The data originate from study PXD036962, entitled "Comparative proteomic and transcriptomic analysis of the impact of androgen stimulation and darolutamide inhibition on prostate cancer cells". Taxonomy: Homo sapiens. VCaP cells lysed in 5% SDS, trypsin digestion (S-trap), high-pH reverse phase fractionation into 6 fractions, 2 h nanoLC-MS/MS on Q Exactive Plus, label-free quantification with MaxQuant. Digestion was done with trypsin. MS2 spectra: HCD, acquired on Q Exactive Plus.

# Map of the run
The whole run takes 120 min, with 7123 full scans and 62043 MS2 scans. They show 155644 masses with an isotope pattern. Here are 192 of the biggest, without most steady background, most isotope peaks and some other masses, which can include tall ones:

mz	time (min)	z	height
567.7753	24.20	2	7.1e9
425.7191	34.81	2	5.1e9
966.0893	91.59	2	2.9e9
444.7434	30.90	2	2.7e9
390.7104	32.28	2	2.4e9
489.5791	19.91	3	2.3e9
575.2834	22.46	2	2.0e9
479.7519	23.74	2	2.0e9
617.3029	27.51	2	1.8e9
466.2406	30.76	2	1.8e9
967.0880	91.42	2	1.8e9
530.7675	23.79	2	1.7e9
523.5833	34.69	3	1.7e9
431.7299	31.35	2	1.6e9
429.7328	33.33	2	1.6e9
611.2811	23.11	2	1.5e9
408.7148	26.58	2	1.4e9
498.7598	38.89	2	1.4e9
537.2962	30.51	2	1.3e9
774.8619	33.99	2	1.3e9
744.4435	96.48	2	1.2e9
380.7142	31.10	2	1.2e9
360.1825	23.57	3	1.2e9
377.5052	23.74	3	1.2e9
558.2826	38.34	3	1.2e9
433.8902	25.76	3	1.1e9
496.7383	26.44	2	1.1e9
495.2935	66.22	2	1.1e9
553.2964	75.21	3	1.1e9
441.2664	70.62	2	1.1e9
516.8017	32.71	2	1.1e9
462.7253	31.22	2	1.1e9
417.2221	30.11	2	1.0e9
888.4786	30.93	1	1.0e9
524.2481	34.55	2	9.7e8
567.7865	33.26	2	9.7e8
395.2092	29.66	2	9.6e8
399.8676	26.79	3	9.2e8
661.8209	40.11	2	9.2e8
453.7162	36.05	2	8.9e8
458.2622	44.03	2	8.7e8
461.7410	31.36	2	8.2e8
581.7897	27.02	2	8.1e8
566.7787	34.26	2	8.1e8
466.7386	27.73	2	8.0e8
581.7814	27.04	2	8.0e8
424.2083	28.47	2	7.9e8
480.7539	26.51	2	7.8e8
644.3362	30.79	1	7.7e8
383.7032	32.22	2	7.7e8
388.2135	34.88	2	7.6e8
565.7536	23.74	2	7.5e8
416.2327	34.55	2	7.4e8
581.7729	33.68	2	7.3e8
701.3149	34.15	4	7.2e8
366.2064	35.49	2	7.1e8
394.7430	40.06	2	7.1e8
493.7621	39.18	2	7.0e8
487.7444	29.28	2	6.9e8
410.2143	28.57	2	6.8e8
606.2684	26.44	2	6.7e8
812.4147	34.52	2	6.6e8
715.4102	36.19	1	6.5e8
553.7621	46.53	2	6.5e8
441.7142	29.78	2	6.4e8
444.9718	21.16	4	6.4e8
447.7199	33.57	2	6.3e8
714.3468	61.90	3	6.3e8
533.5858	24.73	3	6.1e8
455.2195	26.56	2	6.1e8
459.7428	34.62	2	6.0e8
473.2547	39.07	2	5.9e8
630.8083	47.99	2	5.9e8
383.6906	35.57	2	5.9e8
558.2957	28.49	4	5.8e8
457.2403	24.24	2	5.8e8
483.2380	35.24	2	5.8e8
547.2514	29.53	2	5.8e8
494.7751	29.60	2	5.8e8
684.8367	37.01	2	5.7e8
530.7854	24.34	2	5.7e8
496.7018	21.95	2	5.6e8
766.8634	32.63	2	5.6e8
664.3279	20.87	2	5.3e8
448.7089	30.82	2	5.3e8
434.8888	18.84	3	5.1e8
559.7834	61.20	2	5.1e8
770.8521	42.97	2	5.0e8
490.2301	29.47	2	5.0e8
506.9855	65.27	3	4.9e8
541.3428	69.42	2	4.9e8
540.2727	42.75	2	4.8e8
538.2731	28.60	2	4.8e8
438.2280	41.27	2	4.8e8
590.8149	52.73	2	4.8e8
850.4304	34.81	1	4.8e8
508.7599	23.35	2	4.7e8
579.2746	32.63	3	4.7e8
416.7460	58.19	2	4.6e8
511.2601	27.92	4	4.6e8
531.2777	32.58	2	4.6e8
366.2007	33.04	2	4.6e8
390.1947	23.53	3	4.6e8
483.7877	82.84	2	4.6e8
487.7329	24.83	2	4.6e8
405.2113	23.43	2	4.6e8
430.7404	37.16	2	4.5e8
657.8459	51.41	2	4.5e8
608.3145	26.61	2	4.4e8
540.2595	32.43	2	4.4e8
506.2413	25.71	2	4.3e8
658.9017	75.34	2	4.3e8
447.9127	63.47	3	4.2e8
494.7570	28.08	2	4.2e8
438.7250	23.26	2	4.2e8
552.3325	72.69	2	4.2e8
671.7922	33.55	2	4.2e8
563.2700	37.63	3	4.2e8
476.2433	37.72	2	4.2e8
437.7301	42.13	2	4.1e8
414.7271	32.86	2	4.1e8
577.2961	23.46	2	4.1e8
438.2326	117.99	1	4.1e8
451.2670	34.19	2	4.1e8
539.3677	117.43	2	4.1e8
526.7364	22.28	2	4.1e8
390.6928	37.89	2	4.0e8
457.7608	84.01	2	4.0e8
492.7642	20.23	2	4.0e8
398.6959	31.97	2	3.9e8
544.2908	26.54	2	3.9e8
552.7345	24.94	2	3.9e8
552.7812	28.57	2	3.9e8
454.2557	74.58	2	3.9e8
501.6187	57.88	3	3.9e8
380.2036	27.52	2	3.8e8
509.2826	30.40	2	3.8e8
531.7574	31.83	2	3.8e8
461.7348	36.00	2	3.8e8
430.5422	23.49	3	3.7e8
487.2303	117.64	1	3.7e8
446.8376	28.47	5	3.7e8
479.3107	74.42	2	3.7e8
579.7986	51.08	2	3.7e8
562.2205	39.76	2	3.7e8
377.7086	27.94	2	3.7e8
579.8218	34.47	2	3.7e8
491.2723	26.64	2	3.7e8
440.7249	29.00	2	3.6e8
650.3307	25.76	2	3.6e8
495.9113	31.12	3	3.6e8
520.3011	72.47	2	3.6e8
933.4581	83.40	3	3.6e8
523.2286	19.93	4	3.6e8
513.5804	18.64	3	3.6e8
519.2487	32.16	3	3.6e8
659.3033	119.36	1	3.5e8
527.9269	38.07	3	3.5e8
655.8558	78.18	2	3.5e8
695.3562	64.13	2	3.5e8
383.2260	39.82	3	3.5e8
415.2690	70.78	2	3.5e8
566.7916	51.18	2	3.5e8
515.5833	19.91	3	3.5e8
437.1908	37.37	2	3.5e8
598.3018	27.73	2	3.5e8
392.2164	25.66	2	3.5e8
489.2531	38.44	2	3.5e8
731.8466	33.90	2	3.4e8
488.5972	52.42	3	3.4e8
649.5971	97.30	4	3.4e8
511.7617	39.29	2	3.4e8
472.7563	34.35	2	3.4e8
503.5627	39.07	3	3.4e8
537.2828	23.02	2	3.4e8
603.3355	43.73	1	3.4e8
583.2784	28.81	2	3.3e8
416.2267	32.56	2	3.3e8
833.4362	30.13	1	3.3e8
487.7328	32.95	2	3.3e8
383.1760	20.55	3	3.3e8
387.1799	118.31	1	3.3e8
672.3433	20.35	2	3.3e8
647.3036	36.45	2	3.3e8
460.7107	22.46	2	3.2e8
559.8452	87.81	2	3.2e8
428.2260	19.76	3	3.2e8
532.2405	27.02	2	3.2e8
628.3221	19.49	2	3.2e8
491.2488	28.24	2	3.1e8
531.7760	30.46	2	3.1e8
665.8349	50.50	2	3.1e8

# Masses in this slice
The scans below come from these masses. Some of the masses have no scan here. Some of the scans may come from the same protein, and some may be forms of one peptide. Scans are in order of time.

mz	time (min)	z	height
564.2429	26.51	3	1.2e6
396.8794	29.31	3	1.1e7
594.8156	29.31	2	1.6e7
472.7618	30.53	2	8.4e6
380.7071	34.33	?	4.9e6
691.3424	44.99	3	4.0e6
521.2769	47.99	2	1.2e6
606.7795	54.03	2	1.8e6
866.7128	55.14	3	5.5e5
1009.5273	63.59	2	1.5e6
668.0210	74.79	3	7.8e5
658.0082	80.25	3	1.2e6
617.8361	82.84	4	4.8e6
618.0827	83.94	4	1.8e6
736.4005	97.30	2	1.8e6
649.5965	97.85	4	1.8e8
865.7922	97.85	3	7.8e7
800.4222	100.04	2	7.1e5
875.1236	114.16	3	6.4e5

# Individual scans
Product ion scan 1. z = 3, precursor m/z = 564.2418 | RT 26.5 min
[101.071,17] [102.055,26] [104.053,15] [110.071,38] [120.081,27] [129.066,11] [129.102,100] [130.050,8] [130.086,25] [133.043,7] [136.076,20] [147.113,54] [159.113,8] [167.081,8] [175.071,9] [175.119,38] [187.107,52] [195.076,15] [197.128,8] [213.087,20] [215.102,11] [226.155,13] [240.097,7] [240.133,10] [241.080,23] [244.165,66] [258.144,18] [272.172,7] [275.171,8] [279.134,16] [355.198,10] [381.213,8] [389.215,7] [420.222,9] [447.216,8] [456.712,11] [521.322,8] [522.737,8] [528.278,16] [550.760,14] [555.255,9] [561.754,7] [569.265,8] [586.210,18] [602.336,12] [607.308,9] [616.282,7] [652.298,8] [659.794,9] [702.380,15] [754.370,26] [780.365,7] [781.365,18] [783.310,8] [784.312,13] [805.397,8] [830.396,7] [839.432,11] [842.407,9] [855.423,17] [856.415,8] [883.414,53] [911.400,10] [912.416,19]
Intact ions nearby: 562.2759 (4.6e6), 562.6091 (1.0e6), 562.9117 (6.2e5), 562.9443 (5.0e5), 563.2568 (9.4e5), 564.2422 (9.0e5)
Peak annotations: {"147.113": "y1 +K", "275.171": "y2 +Q", "389.215": "y3 +N", "702.380": "y6 +AEI", "839.432": "y7 +H", "420.222": "y7++", "550.760": "y9++ +C(+57.02)T", "616.282": "y10++ +M", "659.794": "y11++ +S", "129.102": "y1-H2O", "130.086": "y1-NH3", "258.144": "y2-NH3", "240.097": "b2-H2O", "241.080": "b2-NH3", "586.210": "b10-H2O++", "101.071": "a1", "102.055": "immonium E", "104.053": "immonium M", "110.071": "immonium H", "133.043": "immonium C(cam)"}
Best candidate: QEDSMC(+57.02)THAEINQK (99%)
From: Constitutive coactivator of peroxisome proliferator-activated receptor gamma (FAM120B, Q96EK7)

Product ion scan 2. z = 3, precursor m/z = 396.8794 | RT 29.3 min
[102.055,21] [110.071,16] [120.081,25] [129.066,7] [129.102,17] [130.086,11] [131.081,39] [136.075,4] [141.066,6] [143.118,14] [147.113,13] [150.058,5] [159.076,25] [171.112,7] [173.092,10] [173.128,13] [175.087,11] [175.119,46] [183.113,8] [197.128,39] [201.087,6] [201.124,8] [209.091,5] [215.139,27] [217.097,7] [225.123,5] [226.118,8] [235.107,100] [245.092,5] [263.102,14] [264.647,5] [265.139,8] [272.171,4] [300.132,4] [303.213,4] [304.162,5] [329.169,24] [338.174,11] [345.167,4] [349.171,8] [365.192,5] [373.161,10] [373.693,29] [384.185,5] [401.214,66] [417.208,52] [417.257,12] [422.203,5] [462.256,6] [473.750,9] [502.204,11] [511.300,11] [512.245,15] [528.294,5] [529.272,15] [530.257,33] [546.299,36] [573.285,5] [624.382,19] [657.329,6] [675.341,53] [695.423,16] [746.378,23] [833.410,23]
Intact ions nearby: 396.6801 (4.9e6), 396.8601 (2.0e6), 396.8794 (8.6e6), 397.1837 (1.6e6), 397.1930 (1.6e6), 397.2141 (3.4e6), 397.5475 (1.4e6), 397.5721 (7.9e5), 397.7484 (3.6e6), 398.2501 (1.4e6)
Peak annotations: {"175.119": "y1 +R", "303.213": "y2 +K", "417.257": "y3 +N", "546.299": "y4 +E", "675.341": "y5 +E", "338.174": "y5++", "746.378": "y6 +A", "373.693": "y6++", "833.410": "y7 +S", "417.208": "y7++", "473.750": "y8++ +L", "528.294": "y4-H2O", "529.272": "y4-NH3", "264.647": "y4-H2O++", "265.139": "y4-NH3++", "657.329": "y5-H2O", "329.169": "y5-H2O++", "225.123": "b2-H2O", "102.055": "a1", "215.139": "a2"}
Best candidate: ELLSAEENKR (99%)
From: SAFB-like transcription modulator (SLTM, Q9NWH9)

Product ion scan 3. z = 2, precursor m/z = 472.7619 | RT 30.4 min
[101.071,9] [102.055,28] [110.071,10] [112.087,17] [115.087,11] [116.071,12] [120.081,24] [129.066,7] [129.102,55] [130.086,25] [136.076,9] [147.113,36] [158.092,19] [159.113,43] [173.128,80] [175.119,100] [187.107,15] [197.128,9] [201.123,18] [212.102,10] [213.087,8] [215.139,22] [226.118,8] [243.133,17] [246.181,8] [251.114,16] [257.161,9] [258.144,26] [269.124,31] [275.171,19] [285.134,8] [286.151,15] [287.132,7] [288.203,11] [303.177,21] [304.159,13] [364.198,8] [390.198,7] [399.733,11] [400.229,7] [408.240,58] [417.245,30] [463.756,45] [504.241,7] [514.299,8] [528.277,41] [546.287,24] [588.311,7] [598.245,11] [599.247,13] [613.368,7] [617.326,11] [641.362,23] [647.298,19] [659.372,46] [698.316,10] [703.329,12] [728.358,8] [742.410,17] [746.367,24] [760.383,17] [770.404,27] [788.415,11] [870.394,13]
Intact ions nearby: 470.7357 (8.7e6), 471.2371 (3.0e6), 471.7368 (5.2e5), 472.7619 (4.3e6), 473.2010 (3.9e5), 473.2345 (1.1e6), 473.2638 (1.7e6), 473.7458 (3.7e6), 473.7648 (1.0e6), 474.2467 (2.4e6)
Peak annotations: {"175.119": "y1 +R", "304.159": "y2 +E", "417.245": "y3 +I", "546.287": "y4 +E", "659.372": "y5 +L", "408.240": "y6++ +R", "286.151": "b2 +ER", "528.277": "b4 +LE", "641.362": "b5 +I", "770.404": "b6 +E", "158.092": "y1-NH3", "287.132": "y2-NH3", "269.124": "b2-NH3", "102.055": "a1", "613.368": "a5", "742.410": "a6", "463.756": "prec-H2O++", "112.087": "immonium R-NH3"}
Best candidate: ERLEIER (95%)
From: SAFB-like transcription modulator (SLTM, Q9NWH9) (or a close relative)

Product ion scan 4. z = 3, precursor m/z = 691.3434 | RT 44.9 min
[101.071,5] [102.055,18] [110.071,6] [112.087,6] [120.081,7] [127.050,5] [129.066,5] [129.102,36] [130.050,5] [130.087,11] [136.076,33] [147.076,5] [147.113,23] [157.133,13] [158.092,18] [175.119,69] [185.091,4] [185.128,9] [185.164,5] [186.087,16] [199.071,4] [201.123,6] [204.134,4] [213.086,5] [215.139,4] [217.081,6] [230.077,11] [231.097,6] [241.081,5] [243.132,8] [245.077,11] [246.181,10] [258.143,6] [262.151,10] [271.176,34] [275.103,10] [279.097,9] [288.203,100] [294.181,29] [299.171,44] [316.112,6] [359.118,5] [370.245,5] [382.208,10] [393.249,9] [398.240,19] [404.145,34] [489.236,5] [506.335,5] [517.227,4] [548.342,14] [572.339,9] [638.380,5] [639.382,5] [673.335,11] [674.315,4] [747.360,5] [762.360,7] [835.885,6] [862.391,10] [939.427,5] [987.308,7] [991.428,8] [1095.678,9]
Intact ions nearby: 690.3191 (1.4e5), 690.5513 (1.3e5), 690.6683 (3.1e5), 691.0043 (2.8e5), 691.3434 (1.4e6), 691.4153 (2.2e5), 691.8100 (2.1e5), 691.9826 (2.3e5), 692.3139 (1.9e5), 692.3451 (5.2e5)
Peak annotations: {"147.113": "y1 +K", "246.181": "y2 +V", "1095.678": "y10", "548.342": "y10++", "230.077": "b3 +GGD", "359.118": "b4 +E", "129.102": "y1-H2O", "130.087": "y1-NH3", "102.055": "immonium E"}
Best candidate: GGDEEENDEPPKVVVTEVK at M+2 (70%)
From: Nuclear pore complex protein Nup50 (NUP50, Q9UKX7), if the peptide is right

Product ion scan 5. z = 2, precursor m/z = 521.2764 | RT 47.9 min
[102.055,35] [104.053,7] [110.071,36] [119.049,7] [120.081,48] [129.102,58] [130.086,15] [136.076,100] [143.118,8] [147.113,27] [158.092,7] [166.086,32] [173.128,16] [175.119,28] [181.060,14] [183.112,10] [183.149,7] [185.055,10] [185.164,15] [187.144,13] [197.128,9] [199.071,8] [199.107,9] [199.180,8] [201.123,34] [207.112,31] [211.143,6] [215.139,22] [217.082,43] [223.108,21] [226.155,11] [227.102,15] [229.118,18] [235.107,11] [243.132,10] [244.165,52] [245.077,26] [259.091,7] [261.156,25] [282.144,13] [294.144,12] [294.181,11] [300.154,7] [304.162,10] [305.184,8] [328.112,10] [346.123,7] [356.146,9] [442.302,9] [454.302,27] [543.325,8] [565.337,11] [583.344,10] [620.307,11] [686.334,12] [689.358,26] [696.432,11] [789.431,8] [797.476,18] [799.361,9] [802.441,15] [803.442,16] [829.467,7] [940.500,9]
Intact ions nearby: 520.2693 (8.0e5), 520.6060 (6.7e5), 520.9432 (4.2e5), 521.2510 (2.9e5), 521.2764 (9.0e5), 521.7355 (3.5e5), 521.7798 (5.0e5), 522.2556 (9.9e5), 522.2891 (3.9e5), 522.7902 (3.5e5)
Peak annotations: {"147.113": "y1 +K", "244.165": "y2 +P", "454.302": "y4 +PL", "583.344": "y5 +E", "696.432": "y6 +L", "797.476": "y7 +T", "245.077": "b2 +DE", "346.123": "b3 +T", "129.102": "y1-H2O", "130.086": "y1-NH3", "226.155": "y2-H2O", "565.337": "y5-H2O", "328.112": "b3-H2O", "217.082": "a2", "102.055": "immonium E"}
Best candidate: DETLEPLPK (99%)
From: Membrane-associated guanylate kinase, WW and PDZ domain-containing protein 3 (MAGI3, Q5TCQ9)

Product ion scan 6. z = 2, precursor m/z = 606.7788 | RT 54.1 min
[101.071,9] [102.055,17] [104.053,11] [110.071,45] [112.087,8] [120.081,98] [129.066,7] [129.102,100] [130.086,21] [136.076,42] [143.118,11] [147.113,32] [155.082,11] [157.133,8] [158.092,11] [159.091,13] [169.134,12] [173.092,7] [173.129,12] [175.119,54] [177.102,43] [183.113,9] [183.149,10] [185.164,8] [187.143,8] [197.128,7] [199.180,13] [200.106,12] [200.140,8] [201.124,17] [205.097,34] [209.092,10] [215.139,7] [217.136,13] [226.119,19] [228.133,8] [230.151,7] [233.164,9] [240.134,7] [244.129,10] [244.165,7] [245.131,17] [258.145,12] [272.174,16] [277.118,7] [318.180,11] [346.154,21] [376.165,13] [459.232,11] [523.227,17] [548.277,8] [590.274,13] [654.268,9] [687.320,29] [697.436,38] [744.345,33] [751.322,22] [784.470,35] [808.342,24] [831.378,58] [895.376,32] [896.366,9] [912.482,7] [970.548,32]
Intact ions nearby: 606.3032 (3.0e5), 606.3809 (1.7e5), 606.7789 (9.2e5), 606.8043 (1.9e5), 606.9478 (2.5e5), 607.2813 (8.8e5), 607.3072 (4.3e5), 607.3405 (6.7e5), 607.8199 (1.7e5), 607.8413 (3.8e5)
Peak annotations: {"175.119": "y1 +R", "523.227": "y5", "654.268": "y6 +M", "751.322": "y7 +P", "376.165": "y7++", "808.342": "y8 +G", "895.376": "y9 +S", "205.097": "b2 +GF", "318.180": "b3 +L", "158.092": "y1-NH3", "459.232": "y5-CH4SO", "590.274": "y6-CH4SO", "687.320": "y7-CH4SO", "744.345": "y8-CH4SO", "831.378": "y9-CH4SO", "177.102": "a2", "240.134": "internal LSG-H2O", "258.145": "internal LSG", "104.053": "immonium M", "112.087": "immonium R-NH3", "120.081": "immonium F"}
Best candidate: GFLSGPMGSGM(+15.99)R (90%); else GFLSGPM(+15.99)GSGMR (10%)
From: Myelin expression factor 2 (MYEF2, Q9P2K5)

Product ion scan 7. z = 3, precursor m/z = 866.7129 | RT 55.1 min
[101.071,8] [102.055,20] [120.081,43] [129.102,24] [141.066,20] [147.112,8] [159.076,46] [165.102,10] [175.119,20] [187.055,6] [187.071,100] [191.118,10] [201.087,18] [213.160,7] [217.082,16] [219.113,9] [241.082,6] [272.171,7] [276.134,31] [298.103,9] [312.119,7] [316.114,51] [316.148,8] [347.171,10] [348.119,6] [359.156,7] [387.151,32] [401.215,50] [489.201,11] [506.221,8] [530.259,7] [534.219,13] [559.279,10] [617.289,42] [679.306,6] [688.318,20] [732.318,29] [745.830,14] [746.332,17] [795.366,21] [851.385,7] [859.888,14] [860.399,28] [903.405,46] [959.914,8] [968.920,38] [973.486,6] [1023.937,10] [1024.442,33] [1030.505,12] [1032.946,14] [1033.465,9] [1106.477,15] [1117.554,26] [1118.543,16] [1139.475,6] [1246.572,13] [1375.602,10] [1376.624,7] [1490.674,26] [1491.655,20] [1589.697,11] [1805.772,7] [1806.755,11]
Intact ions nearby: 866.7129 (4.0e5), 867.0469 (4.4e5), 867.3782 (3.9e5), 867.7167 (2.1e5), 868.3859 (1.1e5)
Peak annotations: {"175.119": "y1 +R", "401.215": "y3 +PE", "530.259": "y4 +E", "617.289": "y5 +S", "732.318": "y6 +D", "860.399": "y7 +K", "973.486": "y8 +L", "1030.505": "y9 +G", "1117.554": "y10 +S", "559.279": "y10++", "1246.572": "y11 +E", "688.318": "y12++ +E", "1490.674": "y13 +D", "745.830": "y13++", "1589.697": "y14 +V", "795.366": "y14++", "859.888": "y15++ +E", "1805.772": "y16 +S", "903.405": "y16++", "968.920": "y17++ +M", "1032.946": "y18++ +Q", "1106.477": "y19++ +F", "187.071": "b2 +GE", "316.114": "b3 +E", "387.151": "b4 +A", "534.219": "b5 +F", "679.306": "y12-H2O++", "851.385": "y15-NH3++", "959.914": "y17-H2O++", "1023.937": "y18-H2O++", "1024.442": "y18-NH3++", "298.103": "b3-H2O", "1139.475": "b21-NH3++", "159.076": "a2", "359.156": "a4", "506.221": "a5", "191.118": "internal AF-CO", "201.087": "internal EA", "217.082": "internal SE", "219.113": "internal AF", "276.134": "internal FQ", "316.148": "internal SEV", "347.171": "internal AFQ", "348.119": "internal MSE", "101.071": "immonium Q", "102.055": "immonium E", "120.081": "immonium F", "746.332": "y13++ M+1"}
Best candidate: GEEAFQMSEVDEESGLKDSEPER (99%)
From: Zinc finger protein 638 (ZNF638, Q14966)

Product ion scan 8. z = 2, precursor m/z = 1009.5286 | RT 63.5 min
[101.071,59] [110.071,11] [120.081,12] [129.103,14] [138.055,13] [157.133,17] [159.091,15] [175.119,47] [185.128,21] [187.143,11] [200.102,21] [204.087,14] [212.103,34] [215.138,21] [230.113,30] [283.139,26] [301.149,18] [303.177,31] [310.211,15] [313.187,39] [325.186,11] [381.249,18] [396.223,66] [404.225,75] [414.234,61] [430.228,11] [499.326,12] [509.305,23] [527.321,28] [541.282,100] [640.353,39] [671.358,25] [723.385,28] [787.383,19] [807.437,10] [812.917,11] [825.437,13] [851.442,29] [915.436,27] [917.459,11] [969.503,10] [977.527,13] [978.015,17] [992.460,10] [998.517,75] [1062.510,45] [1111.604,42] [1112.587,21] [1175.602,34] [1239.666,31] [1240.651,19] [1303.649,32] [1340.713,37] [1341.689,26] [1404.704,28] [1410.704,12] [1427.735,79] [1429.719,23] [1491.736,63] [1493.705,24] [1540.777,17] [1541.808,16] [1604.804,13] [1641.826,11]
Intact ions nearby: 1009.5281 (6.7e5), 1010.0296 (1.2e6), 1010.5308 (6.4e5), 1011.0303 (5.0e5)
Peak annotations: {"175.119": "y1 +R", "303.177": "y2 +Q", "404.225": "y3 +T", "541.282": "y4 +H", "640.353": "y5 +V", "787.383": "y6 +M(+15.99)", "915.436": "y7 +Q", "1062.510": "y8 +F", "1175.602": "y9 +L", "1303.649": "y10 +Q", "1404.704": "y11 +T", "1491.736": "y12 +S", "1604.804": "y13 +L", "917.459": "y15++ +QT", "185.128": "b2 +LA", "313.187": "b3 +Q", "414.234": "b4 +T", "527.321": "b5 +L", "723.385": "y6-CH4SO", "851.442": "y7-CH4SO", "998.517": "y8-CH4SO", "1111.604": "y9-CH4SO", "1427.735": "y12-CH4SO", "396.223": "b4-H2O", "509.305": "b5-H2O", "825.437": "b8-H2O", "157.133": "a2", "499.326": "a5", "977.527": "prec-CH4SO++", "187.143": "internal TL-CO", "200.102": "internal AQ", "212.103": "internal QT-H2O", "215.138": "internal TL", "230.113": "internal QT", "283.139": "internal AQT-H2O", "301.149": "internal AQT", "430.228": "internal QTLS", "101.071": "immonium Q", "110.071": "immonium H", "120.081": "immonium F"}
Best candidate: LAQTLSTQLFQM(+15.99)VHTQR (99%)
From: Arfaptin-1 (ARFIP1, P53367)

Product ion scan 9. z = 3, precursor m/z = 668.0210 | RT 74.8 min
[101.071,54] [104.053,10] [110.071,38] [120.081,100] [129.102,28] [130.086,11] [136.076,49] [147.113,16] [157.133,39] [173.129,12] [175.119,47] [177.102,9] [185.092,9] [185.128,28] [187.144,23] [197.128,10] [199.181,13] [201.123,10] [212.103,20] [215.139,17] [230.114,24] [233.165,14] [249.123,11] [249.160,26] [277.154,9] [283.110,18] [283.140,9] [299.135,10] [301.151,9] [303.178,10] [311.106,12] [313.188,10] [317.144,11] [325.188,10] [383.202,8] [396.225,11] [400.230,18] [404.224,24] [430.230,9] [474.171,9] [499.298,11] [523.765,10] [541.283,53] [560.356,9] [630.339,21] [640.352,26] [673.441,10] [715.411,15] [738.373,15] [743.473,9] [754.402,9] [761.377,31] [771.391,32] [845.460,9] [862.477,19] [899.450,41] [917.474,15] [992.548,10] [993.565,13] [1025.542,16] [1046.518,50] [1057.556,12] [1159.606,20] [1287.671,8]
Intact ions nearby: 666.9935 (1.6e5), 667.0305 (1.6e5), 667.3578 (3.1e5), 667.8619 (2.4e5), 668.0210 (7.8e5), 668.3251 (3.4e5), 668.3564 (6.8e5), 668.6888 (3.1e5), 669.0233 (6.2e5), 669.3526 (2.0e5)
Compared with scan 8, this peptide measures about 16.00 Da lighter. Shared peaks include scan 8's b2, b3, y1, y2, y3, y4 and y5. Moved by the same mass: scan 8's y6 to 771.391, y7 to 899.450, y8 to 1046.518, y9 to 1159.606, y10 to 1287.671.
Peak annotations: {"175.119": "y1 +R", "303.178": "y2 +Q", "404.224": "y3 +T", "541.283": "y4 +H", "640.352": "y5 +V", "771.391": "y6 +M", "899.450": "y7 +Q", "1046.518": "y8 +F", "523.765": "y8++", "1159.606": "y9 +L", "1287.671": "y10 +Q", "738.373": "y12++ +ST", "185.128": "b2 +LA", "313.188": "b3 +Q", "396.225": "b4-H2O", "157.133": "a2", "173.129": "internal LS-CO", "187.144": "internal TL-CO", "197.128": "internal TL-H2O", "201.123": "internal LS", "212.103": "internal QT-H2O", "215.139": "internal TL", "230.114": "internal QT", "283.140": "internal AQT-H2O", "299.135": "internal STQ-H2O", "301.151": "internal AQT", "317.144": "internal STQ", "430.230": "internal QTLS", "101.071": "immonium Q", "104.053": "immonium M", "110.071": "immonium H", "120.081": "immonium F"}
Best candidate: LAQTLSTQLFQMVHTQR (99%)
From: Arfaptin-1 (ARFIP1, P53367)

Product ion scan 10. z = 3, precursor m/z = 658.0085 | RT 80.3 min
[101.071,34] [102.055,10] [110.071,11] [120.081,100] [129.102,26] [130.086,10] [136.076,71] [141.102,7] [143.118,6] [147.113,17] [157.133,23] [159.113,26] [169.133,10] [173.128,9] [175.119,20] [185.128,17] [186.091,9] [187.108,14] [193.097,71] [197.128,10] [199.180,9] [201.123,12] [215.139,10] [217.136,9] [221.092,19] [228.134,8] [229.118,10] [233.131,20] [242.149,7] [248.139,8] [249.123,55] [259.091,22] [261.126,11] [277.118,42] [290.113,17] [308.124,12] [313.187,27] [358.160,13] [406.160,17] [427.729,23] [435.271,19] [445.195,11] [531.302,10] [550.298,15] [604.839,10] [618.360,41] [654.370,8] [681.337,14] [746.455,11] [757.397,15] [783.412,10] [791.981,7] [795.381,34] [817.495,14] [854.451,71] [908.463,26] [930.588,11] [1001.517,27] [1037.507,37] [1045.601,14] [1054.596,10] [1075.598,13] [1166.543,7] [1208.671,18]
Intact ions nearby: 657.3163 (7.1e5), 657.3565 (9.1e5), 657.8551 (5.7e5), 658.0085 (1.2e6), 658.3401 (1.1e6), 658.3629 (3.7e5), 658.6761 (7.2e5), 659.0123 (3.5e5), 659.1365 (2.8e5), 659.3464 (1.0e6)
Peak annotations: {"147.113": "y1 +K", "159.113": "y3++ +GL", "618.360": "y6 +PFG", "746.455": "y7 +K", "817.495": "y8 +A", "1045.601": "y10 +DL", "1208.671": "y11 +Y", "604.839": "y11++", "654.370": "y12++ +V", "783.412": "y14++ +EE", "221.092": "b2 +GY", "308.124": "b3 +S", "129.102": "y1-H2O", "130.086": "y1-NH3", "290.113": "b3-H2O", "193.097": "a2", "228.134": "internal GGL", "358.160": "internal VEE", "445.195": "internal SVEE", "102.055": "immonium E", "120.081": "immonium F", "136.076": "immonium Y"}
Best candidate: GYSVEEVYDLAKPFGGLK (99%)
From: Zinc finger protein 638 (ZNF638, Q14966)

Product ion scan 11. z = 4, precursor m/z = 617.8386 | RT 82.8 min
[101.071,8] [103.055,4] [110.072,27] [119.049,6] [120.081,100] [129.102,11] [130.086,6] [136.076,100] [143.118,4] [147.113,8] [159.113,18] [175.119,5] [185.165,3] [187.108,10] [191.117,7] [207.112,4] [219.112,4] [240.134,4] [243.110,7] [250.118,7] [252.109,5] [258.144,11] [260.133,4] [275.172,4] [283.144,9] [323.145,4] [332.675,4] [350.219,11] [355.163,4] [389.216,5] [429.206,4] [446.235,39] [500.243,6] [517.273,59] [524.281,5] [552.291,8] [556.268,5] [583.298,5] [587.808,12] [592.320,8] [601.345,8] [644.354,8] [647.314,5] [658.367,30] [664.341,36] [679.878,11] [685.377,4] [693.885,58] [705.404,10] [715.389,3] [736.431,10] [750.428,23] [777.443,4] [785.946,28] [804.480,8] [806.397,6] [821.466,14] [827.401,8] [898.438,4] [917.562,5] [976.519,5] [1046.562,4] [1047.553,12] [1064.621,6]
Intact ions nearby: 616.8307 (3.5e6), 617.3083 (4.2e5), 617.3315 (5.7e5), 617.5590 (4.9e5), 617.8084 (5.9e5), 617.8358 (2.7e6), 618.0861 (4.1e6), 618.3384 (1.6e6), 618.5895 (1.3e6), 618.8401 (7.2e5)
Peak annotations: {"147.113": "y1 +K", "275.172": "y2 +Q", "389.216": "y3 +N", "446.235": "y4 +G", "517.273": "y5 +A", "664.341": "y6 +F", "332.675": "y6++", "827.401": "y7 +Y", "898.438": "y8 +A", "350.219": "b3 +VLH", "592.320": "b5 +NQ", "705.404": "b6 +L", "804.480": "b7 +V", "917.562": "b8 +L", "1064.621": "b9 +F", "601.345": "b10++ +H", "658.367": "b11++ +N", "693.885": "b12++ +A", "750.428": "b13++ +I", "785.946": "b14++ +A", "821.466": "b15++ +A", "129.102": "y1-H2O", "130.086": "y1-NH3", "258.144": "y2-NH3", "429.206": "y4-NH3", "500.243": "y5-NH3", "647.314": "y6-NH3", "685.377": "b12-NH3++", "185.165": "a2", "191.117": "internal FA-CO", "219.112": "internal FA", "243.110": "internal NQ", "252.109": "internal HN", "323.145": "internal HNA", "101.071": "immonium Q", "110.072": "immonium H", "120.081": "immonium F", "136.076": "immonium Y"}
Best candidate: VLHNQLVLFHNAIAAYFAGNQK (99%)
From: Arfaptin-1 (ARFIP1, P53367)

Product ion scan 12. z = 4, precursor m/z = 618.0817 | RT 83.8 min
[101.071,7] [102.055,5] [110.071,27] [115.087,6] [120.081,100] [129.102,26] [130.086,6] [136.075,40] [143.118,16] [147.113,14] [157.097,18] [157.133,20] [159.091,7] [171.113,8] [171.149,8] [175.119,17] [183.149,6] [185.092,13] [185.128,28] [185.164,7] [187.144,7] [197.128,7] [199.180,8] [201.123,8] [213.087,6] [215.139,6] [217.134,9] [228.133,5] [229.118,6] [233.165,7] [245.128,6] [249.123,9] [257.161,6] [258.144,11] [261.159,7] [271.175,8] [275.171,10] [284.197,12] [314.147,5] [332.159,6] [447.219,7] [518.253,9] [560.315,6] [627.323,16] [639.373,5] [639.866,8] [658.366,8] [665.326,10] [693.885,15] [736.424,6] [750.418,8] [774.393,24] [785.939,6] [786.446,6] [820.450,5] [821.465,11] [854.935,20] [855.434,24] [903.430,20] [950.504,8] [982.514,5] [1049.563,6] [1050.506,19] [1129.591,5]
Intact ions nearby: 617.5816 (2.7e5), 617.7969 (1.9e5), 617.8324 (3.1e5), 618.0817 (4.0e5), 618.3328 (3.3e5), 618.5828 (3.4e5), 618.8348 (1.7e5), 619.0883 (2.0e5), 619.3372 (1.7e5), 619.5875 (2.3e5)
Compared with scan 11, the neutral mass is about 0.97 Da heavier. Recurring here: scan 11's b11++, b12++, b14++, b15++, y1 and y2. Shifted by that mass: that scan's y4 to 447.219, y5 to 518.253, y6 to 665.326.
Peak annotations: {"147.113": "y1 +K", "275.171": "y2 +Q", "447.219": "y4 +GN(+0.98)", "518.253": "y5 +A", "665.326": "y6 +F", "658.366": "b11++", "693.885": "b12++ +A", "785.939": "b14++ +IA", "821.465": "b15++ +A", "129.102": "y1-H2O", "130.086": "y1-NH3", "257.161": "y2-H2O", "258.144": "y2-NH3", "185.164": "a2", "101.071": "immonium Q", "110.071": "immonium H", "120.081": "immonium F", "136.075": "immonium Y", "786.446": "b14++ M+1"}
Best candidate: VLHNQLVLFHNAIAAYFAGN(+0.98)QK (90%)
From: Arfaptin-1 (ARFIP1, P53367)

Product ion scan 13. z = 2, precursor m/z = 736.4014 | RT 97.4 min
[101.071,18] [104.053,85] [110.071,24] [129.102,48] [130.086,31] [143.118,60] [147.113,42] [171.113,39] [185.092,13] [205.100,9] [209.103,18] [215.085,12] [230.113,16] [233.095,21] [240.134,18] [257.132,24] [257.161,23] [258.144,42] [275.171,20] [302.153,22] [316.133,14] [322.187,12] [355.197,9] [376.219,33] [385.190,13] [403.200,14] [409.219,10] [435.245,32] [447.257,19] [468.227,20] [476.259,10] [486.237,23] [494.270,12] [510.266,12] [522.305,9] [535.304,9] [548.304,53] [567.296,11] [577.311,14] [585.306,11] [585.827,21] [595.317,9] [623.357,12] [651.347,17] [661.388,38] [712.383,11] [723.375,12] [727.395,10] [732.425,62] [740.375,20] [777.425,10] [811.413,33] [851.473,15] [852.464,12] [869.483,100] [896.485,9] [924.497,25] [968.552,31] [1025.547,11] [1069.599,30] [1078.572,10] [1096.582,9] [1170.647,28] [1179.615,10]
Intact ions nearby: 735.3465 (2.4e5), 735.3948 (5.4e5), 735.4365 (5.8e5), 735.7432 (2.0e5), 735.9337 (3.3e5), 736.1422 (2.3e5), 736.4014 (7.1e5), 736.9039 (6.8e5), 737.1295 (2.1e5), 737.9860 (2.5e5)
Peak annotations: {"147.113": "y1 +K", "275.171": "y2 +Q", "376.219": "y3 +T", "447.257": "y4 +A", "548.304": "y5 +T", "661.388": "y6 +I", "732.425": "y7 +A", "869.483": "y8 +H", "435.245": "y8++", "968.552": "y9 +V", "1069.599": "y10 +T", "535.304": "y10++", "1170.647": "y11 +T", "585.827": "y11++", "651.347": "y12++ +M", "171.113": "b2 +GL", "302.153": "b3 +M", "403.200": "b4 +T", "740.375": "b7 +TVH", "811.413": "b8 +A", "924.497": "b9 +I", "1025.547": "b10 +T", "1096.582": "b11 +A", "129.102": "y1-H2O", "130.086": "y1-NH3", "257.161": "y2-H2O", "258.144": "y2-NH3", "851.473": "y8-H2O", "852.464": "y8-NH3", "577.311": "y11-NH3++", "385.190": "b4-H2O", "486.237": "b5-H2O", "585.306": "b6-H2O", "1078.572": "b11-H2O", "1179.615": "b12-H2O", "143.118": "a2", "712.383": "a7", "727.395": "prec-H2O++", "205.100": "internal MT-CO", "209.103": "internal HA", "215.085": "internal MT-H2O", "230.113": "internal TQ", "233.095": "internal MT", "322.187": "internal HAI", "409.219": "internal TVHA", "101.071": "immonium Q", "104.053": "immonium M", "110.071": "immonium H"}
Best candidate: GLMTTVHAITATQK (99%)
From: Glyceraldehyde-3-phosphate dehydrogenase (GAPDH, P04406)

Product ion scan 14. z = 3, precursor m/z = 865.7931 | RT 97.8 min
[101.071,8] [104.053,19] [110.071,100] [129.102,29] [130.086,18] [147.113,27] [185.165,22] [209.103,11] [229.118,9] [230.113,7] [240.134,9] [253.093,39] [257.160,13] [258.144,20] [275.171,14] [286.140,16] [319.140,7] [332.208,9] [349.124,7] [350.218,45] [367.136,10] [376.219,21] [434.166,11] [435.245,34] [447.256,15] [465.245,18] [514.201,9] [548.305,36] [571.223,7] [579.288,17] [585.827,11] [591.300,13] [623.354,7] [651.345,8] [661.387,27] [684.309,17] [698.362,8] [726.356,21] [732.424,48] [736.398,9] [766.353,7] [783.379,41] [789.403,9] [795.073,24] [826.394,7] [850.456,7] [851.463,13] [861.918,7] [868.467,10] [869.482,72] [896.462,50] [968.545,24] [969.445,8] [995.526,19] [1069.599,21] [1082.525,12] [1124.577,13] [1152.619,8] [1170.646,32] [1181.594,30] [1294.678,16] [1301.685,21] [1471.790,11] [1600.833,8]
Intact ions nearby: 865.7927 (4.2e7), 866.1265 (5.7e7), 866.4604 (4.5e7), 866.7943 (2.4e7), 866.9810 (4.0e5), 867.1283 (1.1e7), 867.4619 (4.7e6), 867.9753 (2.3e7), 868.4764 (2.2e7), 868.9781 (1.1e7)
Compared with scan 13, this peptide measures about 1123.57 Da heavier. The peaks in common include scan 13's y7, y8, y8++, y9, y10, y11, y11++ and y12++. Shifted by that mass: that scan's b2 to 1294.678 (b12 here).
Peak annotations: {"147.113": "y1 +K", "275.171": "y2 +Q", "376.219": "y3 +T", "447.256": "y4 +A", "548.305": "y5 +T", "661.387": "y6 +I", "732.424": "y7 +A", "869.482": "y8 +H", "435.245": "y8++", "968.545": "y9 +V", "1069.599": "y10 +T", "1170.646": "y11 +T", "585.827": "y11++", "1301.685": "y12 +M", "651.345": "y12++", "1471.790": "y14 +GL", "736.398": "y14++", "1600.833": "y15 +E", "850.456": "y16++ +V", "795.073": "y22+++", "350.218": "b3 +VIH", "465.245": "b4 +D", "579.288": "b5 +N", "726.356": "b6 +F", "783.379": "b7 +G", "896.462": "b8 +I", "995.526": "b9 +V", "1124.577": "b10 +E", "1181.594": "b11 +G", "591.300": "b11++", "1294.678": "b12 +L", "129.102": "y1-H2O", "130.086": "y1-NH3", "257.160": "y2-H2O", "258.144": "y2-NH3", "332.208": "b3-H2O", "766.353": "b7-NH3", "185.165": "a2", "698.362": "a6", "868.467": "a8", "209.103": "internal HA", "229.118": "internal VE", "230.113": "internal TQ", "253.093": "internal HD", "286.140": "internal VEG", "319.140": "internal NFG", "367.136": "internal HDN", "434.166": "internal DNFG", "514.201": "internal HDNF", "101.071": "immonium Q", "104.053": "immonium M", "110.071": "immonium H"}
Best candidate: VIHDNFGIVEGLMTTVHAITATQK (99%)
From: Glyceraldehyde-3-phosphate dehydrogenase (GAPDH, P04406)

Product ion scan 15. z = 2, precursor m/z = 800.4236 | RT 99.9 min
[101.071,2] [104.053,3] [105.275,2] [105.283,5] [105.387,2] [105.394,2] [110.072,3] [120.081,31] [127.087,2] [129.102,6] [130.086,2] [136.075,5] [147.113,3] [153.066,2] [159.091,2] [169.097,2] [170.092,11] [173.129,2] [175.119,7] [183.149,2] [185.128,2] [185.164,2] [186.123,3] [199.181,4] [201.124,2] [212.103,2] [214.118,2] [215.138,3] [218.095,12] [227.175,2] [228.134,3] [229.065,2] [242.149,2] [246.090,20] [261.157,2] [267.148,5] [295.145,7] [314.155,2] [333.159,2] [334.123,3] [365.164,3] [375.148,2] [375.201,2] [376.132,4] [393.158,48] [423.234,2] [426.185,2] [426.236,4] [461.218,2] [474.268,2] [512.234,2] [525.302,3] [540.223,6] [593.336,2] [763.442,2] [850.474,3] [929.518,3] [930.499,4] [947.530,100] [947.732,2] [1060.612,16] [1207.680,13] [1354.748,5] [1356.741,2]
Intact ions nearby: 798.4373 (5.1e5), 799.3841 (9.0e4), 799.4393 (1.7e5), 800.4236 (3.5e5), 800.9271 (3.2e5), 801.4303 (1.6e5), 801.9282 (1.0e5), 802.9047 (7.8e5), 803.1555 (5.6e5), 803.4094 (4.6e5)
Peak annotations: {"175.119": "y1 +R", "423.234": "y3 +FT", "593.336": "y5 +AV", "763.442": "y7 +GL", "850.474": "y8 +S", "947.530": "y9 +P", "474.268": "y9++", "1060.612": "y10 +I", "1207.680": "y11 +F", "1354.748": "y12 +F", "246.090": "b2 +NM", "393.158": "b3 +F", "540.223": "b4 +F", "929.518": "y9-H2O", "930.499": "y9-NH3", "229.065": "b2-NH3", "375.148": "b3-H2O", "376.132": "b3-NH3", "218.095": "a2", "365.164": "a3", "512.234": "a4", "185.128": "internal LA", "242.149": "internal GLA", "261.157": "internal FI", "267.148": "internal FF-CO", "295.145": "internal FF", "426.185": "internal MFF", "426.236": "internal PSGLA", "525.302": "internal PSGLAV", "104.053": "immonium M", "120.081": "immonium F"}
Best candidate: NMFFIPSGLAVFTR (99%)
From: Constitutive coactivator of peroxisome proliferator-activated receptor gamma (FAM120B, Q96EK7)

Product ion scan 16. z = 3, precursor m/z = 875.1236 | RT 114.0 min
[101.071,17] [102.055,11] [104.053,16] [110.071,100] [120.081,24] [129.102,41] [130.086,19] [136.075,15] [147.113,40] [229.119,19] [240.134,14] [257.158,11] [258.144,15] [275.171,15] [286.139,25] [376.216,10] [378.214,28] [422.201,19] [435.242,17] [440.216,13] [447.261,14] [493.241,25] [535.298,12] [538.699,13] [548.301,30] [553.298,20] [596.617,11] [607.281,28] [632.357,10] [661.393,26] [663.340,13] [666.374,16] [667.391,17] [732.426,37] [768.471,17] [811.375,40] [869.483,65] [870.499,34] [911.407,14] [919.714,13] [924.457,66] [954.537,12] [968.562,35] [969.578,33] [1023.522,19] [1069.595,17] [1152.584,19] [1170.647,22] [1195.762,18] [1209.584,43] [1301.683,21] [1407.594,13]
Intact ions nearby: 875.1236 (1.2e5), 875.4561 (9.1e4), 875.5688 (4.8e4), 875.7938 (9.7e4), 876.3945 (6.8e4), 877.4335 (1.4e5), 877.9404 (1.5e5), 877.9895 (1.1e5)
Against scan 14, this peptide measures about 27.99 Da heavier. Shared peaks include scan 14's y6, y7, y8, y8++, y9, y10, y11 and y12. Shifted by that mass: that scan's b3 to 378.214, b4 to 493.241, b5 to 607.281, b7 to 811.375, b8 to 924.457.
Peak annotations: {"147.113": "y1 +K", "275.171": "y2 +Q", "376.216": "y3 +T", "447.261": "y4 +A", "548.301": "y5 +T", "661.393": "y6 +I", "732.426": "y7 +A", "869.483": "y8 +H", "435.242": "y8++", "968.562": "y9 +V", "1069.595": "y10 +T", "535.298": "y10++", "1170.647": "y11 +T", "1301.683": "y12 +M", "378.214": "b3 +(+27.99)-VIH", "493.241": "b4 +D", "607.281": "b5 +N", "811.375": "b7 +FG", "924.457": "b8 +I", "1023.522": "b9 +V", "1152.584": "b10 +E", "1209.584": "b11 +G", "129.102": "y1-H2O", "130.086": "y1-NH3", "257.158": "y2-H2O", "258.144": "y2-NH3", "229.119": "internal VE", "286.139": "internal VEG", "101.071": "immonium Q", "102.055": "immonium E", "104.053": "immonium M", "110.071": "immonium H", "120.081": "immonium F"}
Best candidate: (+27.99)-VIHDNFGIVEGLMTTVHAITATQK (90%)
From: Glyceraldehyde-3-phosphate dehydrogenase (GAPDH, P04406)

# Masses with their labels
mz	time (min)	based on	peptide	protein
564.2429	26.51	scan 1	QEDSMC(+57.02)THAEINQK	FAM120B
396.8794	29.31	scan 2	ELLSAEENKR	SLTM
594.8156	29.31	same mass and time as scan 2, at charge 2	ELLSAEENKR	SLTM
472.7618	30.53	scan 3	ERLEIER	SLTM (or a close relative)
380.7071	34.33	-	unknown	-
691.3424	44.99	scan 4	GGDEEENDEPPKVVVTEVK at M+2 (uncertain)	NUP50, if the peptide is right
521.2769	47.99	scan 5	DETLEPLPK	MAGI3
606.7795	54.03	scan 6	GFLSGPMGSGM(+15.99)R (site uncertain)	MYEF2
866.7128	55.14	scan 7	GEEAFQMSEVDEESGLKDSEPER	ZNF638
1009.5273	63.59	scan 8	LAQTLSTQLFQM(+15.99)VHTQR	ARFIP1
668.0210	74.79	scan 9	LAQTLSTQLFQMVHTQR	ARFIP1
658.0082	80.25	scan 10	GYSVEEVYDLAKPFGGLK	ZNF638
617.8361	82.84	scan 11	VLHNQLVLFHNAIAAYFAGNQK	ARFIP1
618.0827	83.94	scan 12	VLHNQLVLFHNAIAAYFAGN(+0.98)QK	ARFIP1
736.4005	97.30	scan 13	GLMTTVHAITATQK	GAPDH
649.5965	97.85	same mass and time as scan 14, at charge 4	VIHDNFGIVEGLMTTVHAITATQK	GAPDH
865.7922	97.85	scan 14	VIHDNFGIVEGLMTTVHAITATQK	GAPDH
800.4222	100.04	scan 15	NMFFIPSGLAVFTR	FAM120B
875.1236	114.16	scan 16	(+27.99)-VIHDNFGIVEGLMTTVHAITATQK	GAPDH

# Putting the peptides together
- Scans 1 and 15: 2 peptides of Constitutive coactivator of peroxisome proliferator-activated receptor gamma (FAM120B, Q96EK7). These scans cover residues 129-142 and 518-531 of its 910 residues.
- Scans 2 and 3: 2 peptides of SAFB-like transcription modulator (SLTM, Q9NWH9). These scans cover residues 141-150 and 665-671 of its 1034 residues. 1 of the peptides could also come from a close relative.
- Scans 7 and 10: 2 peptides of Zinc finger protein 638 (ZNF638, Q14966). These scans cover residues 916-933 and 1875-1897 of its 1978 residues.
- Scans 8, 9, 11 and 12: 2 peptides of Arfaptin-1 (ARFIP1, P53367). These scans cover residues 178-194 and 325-346 of its 373 residues.
- Scans 13, 14 and 16: 2 peptides of Glyceraldehyde-3-phosphate dehydrogenase (GAPDH, P04406). These scans cover residues 163-186 of its 335 residues.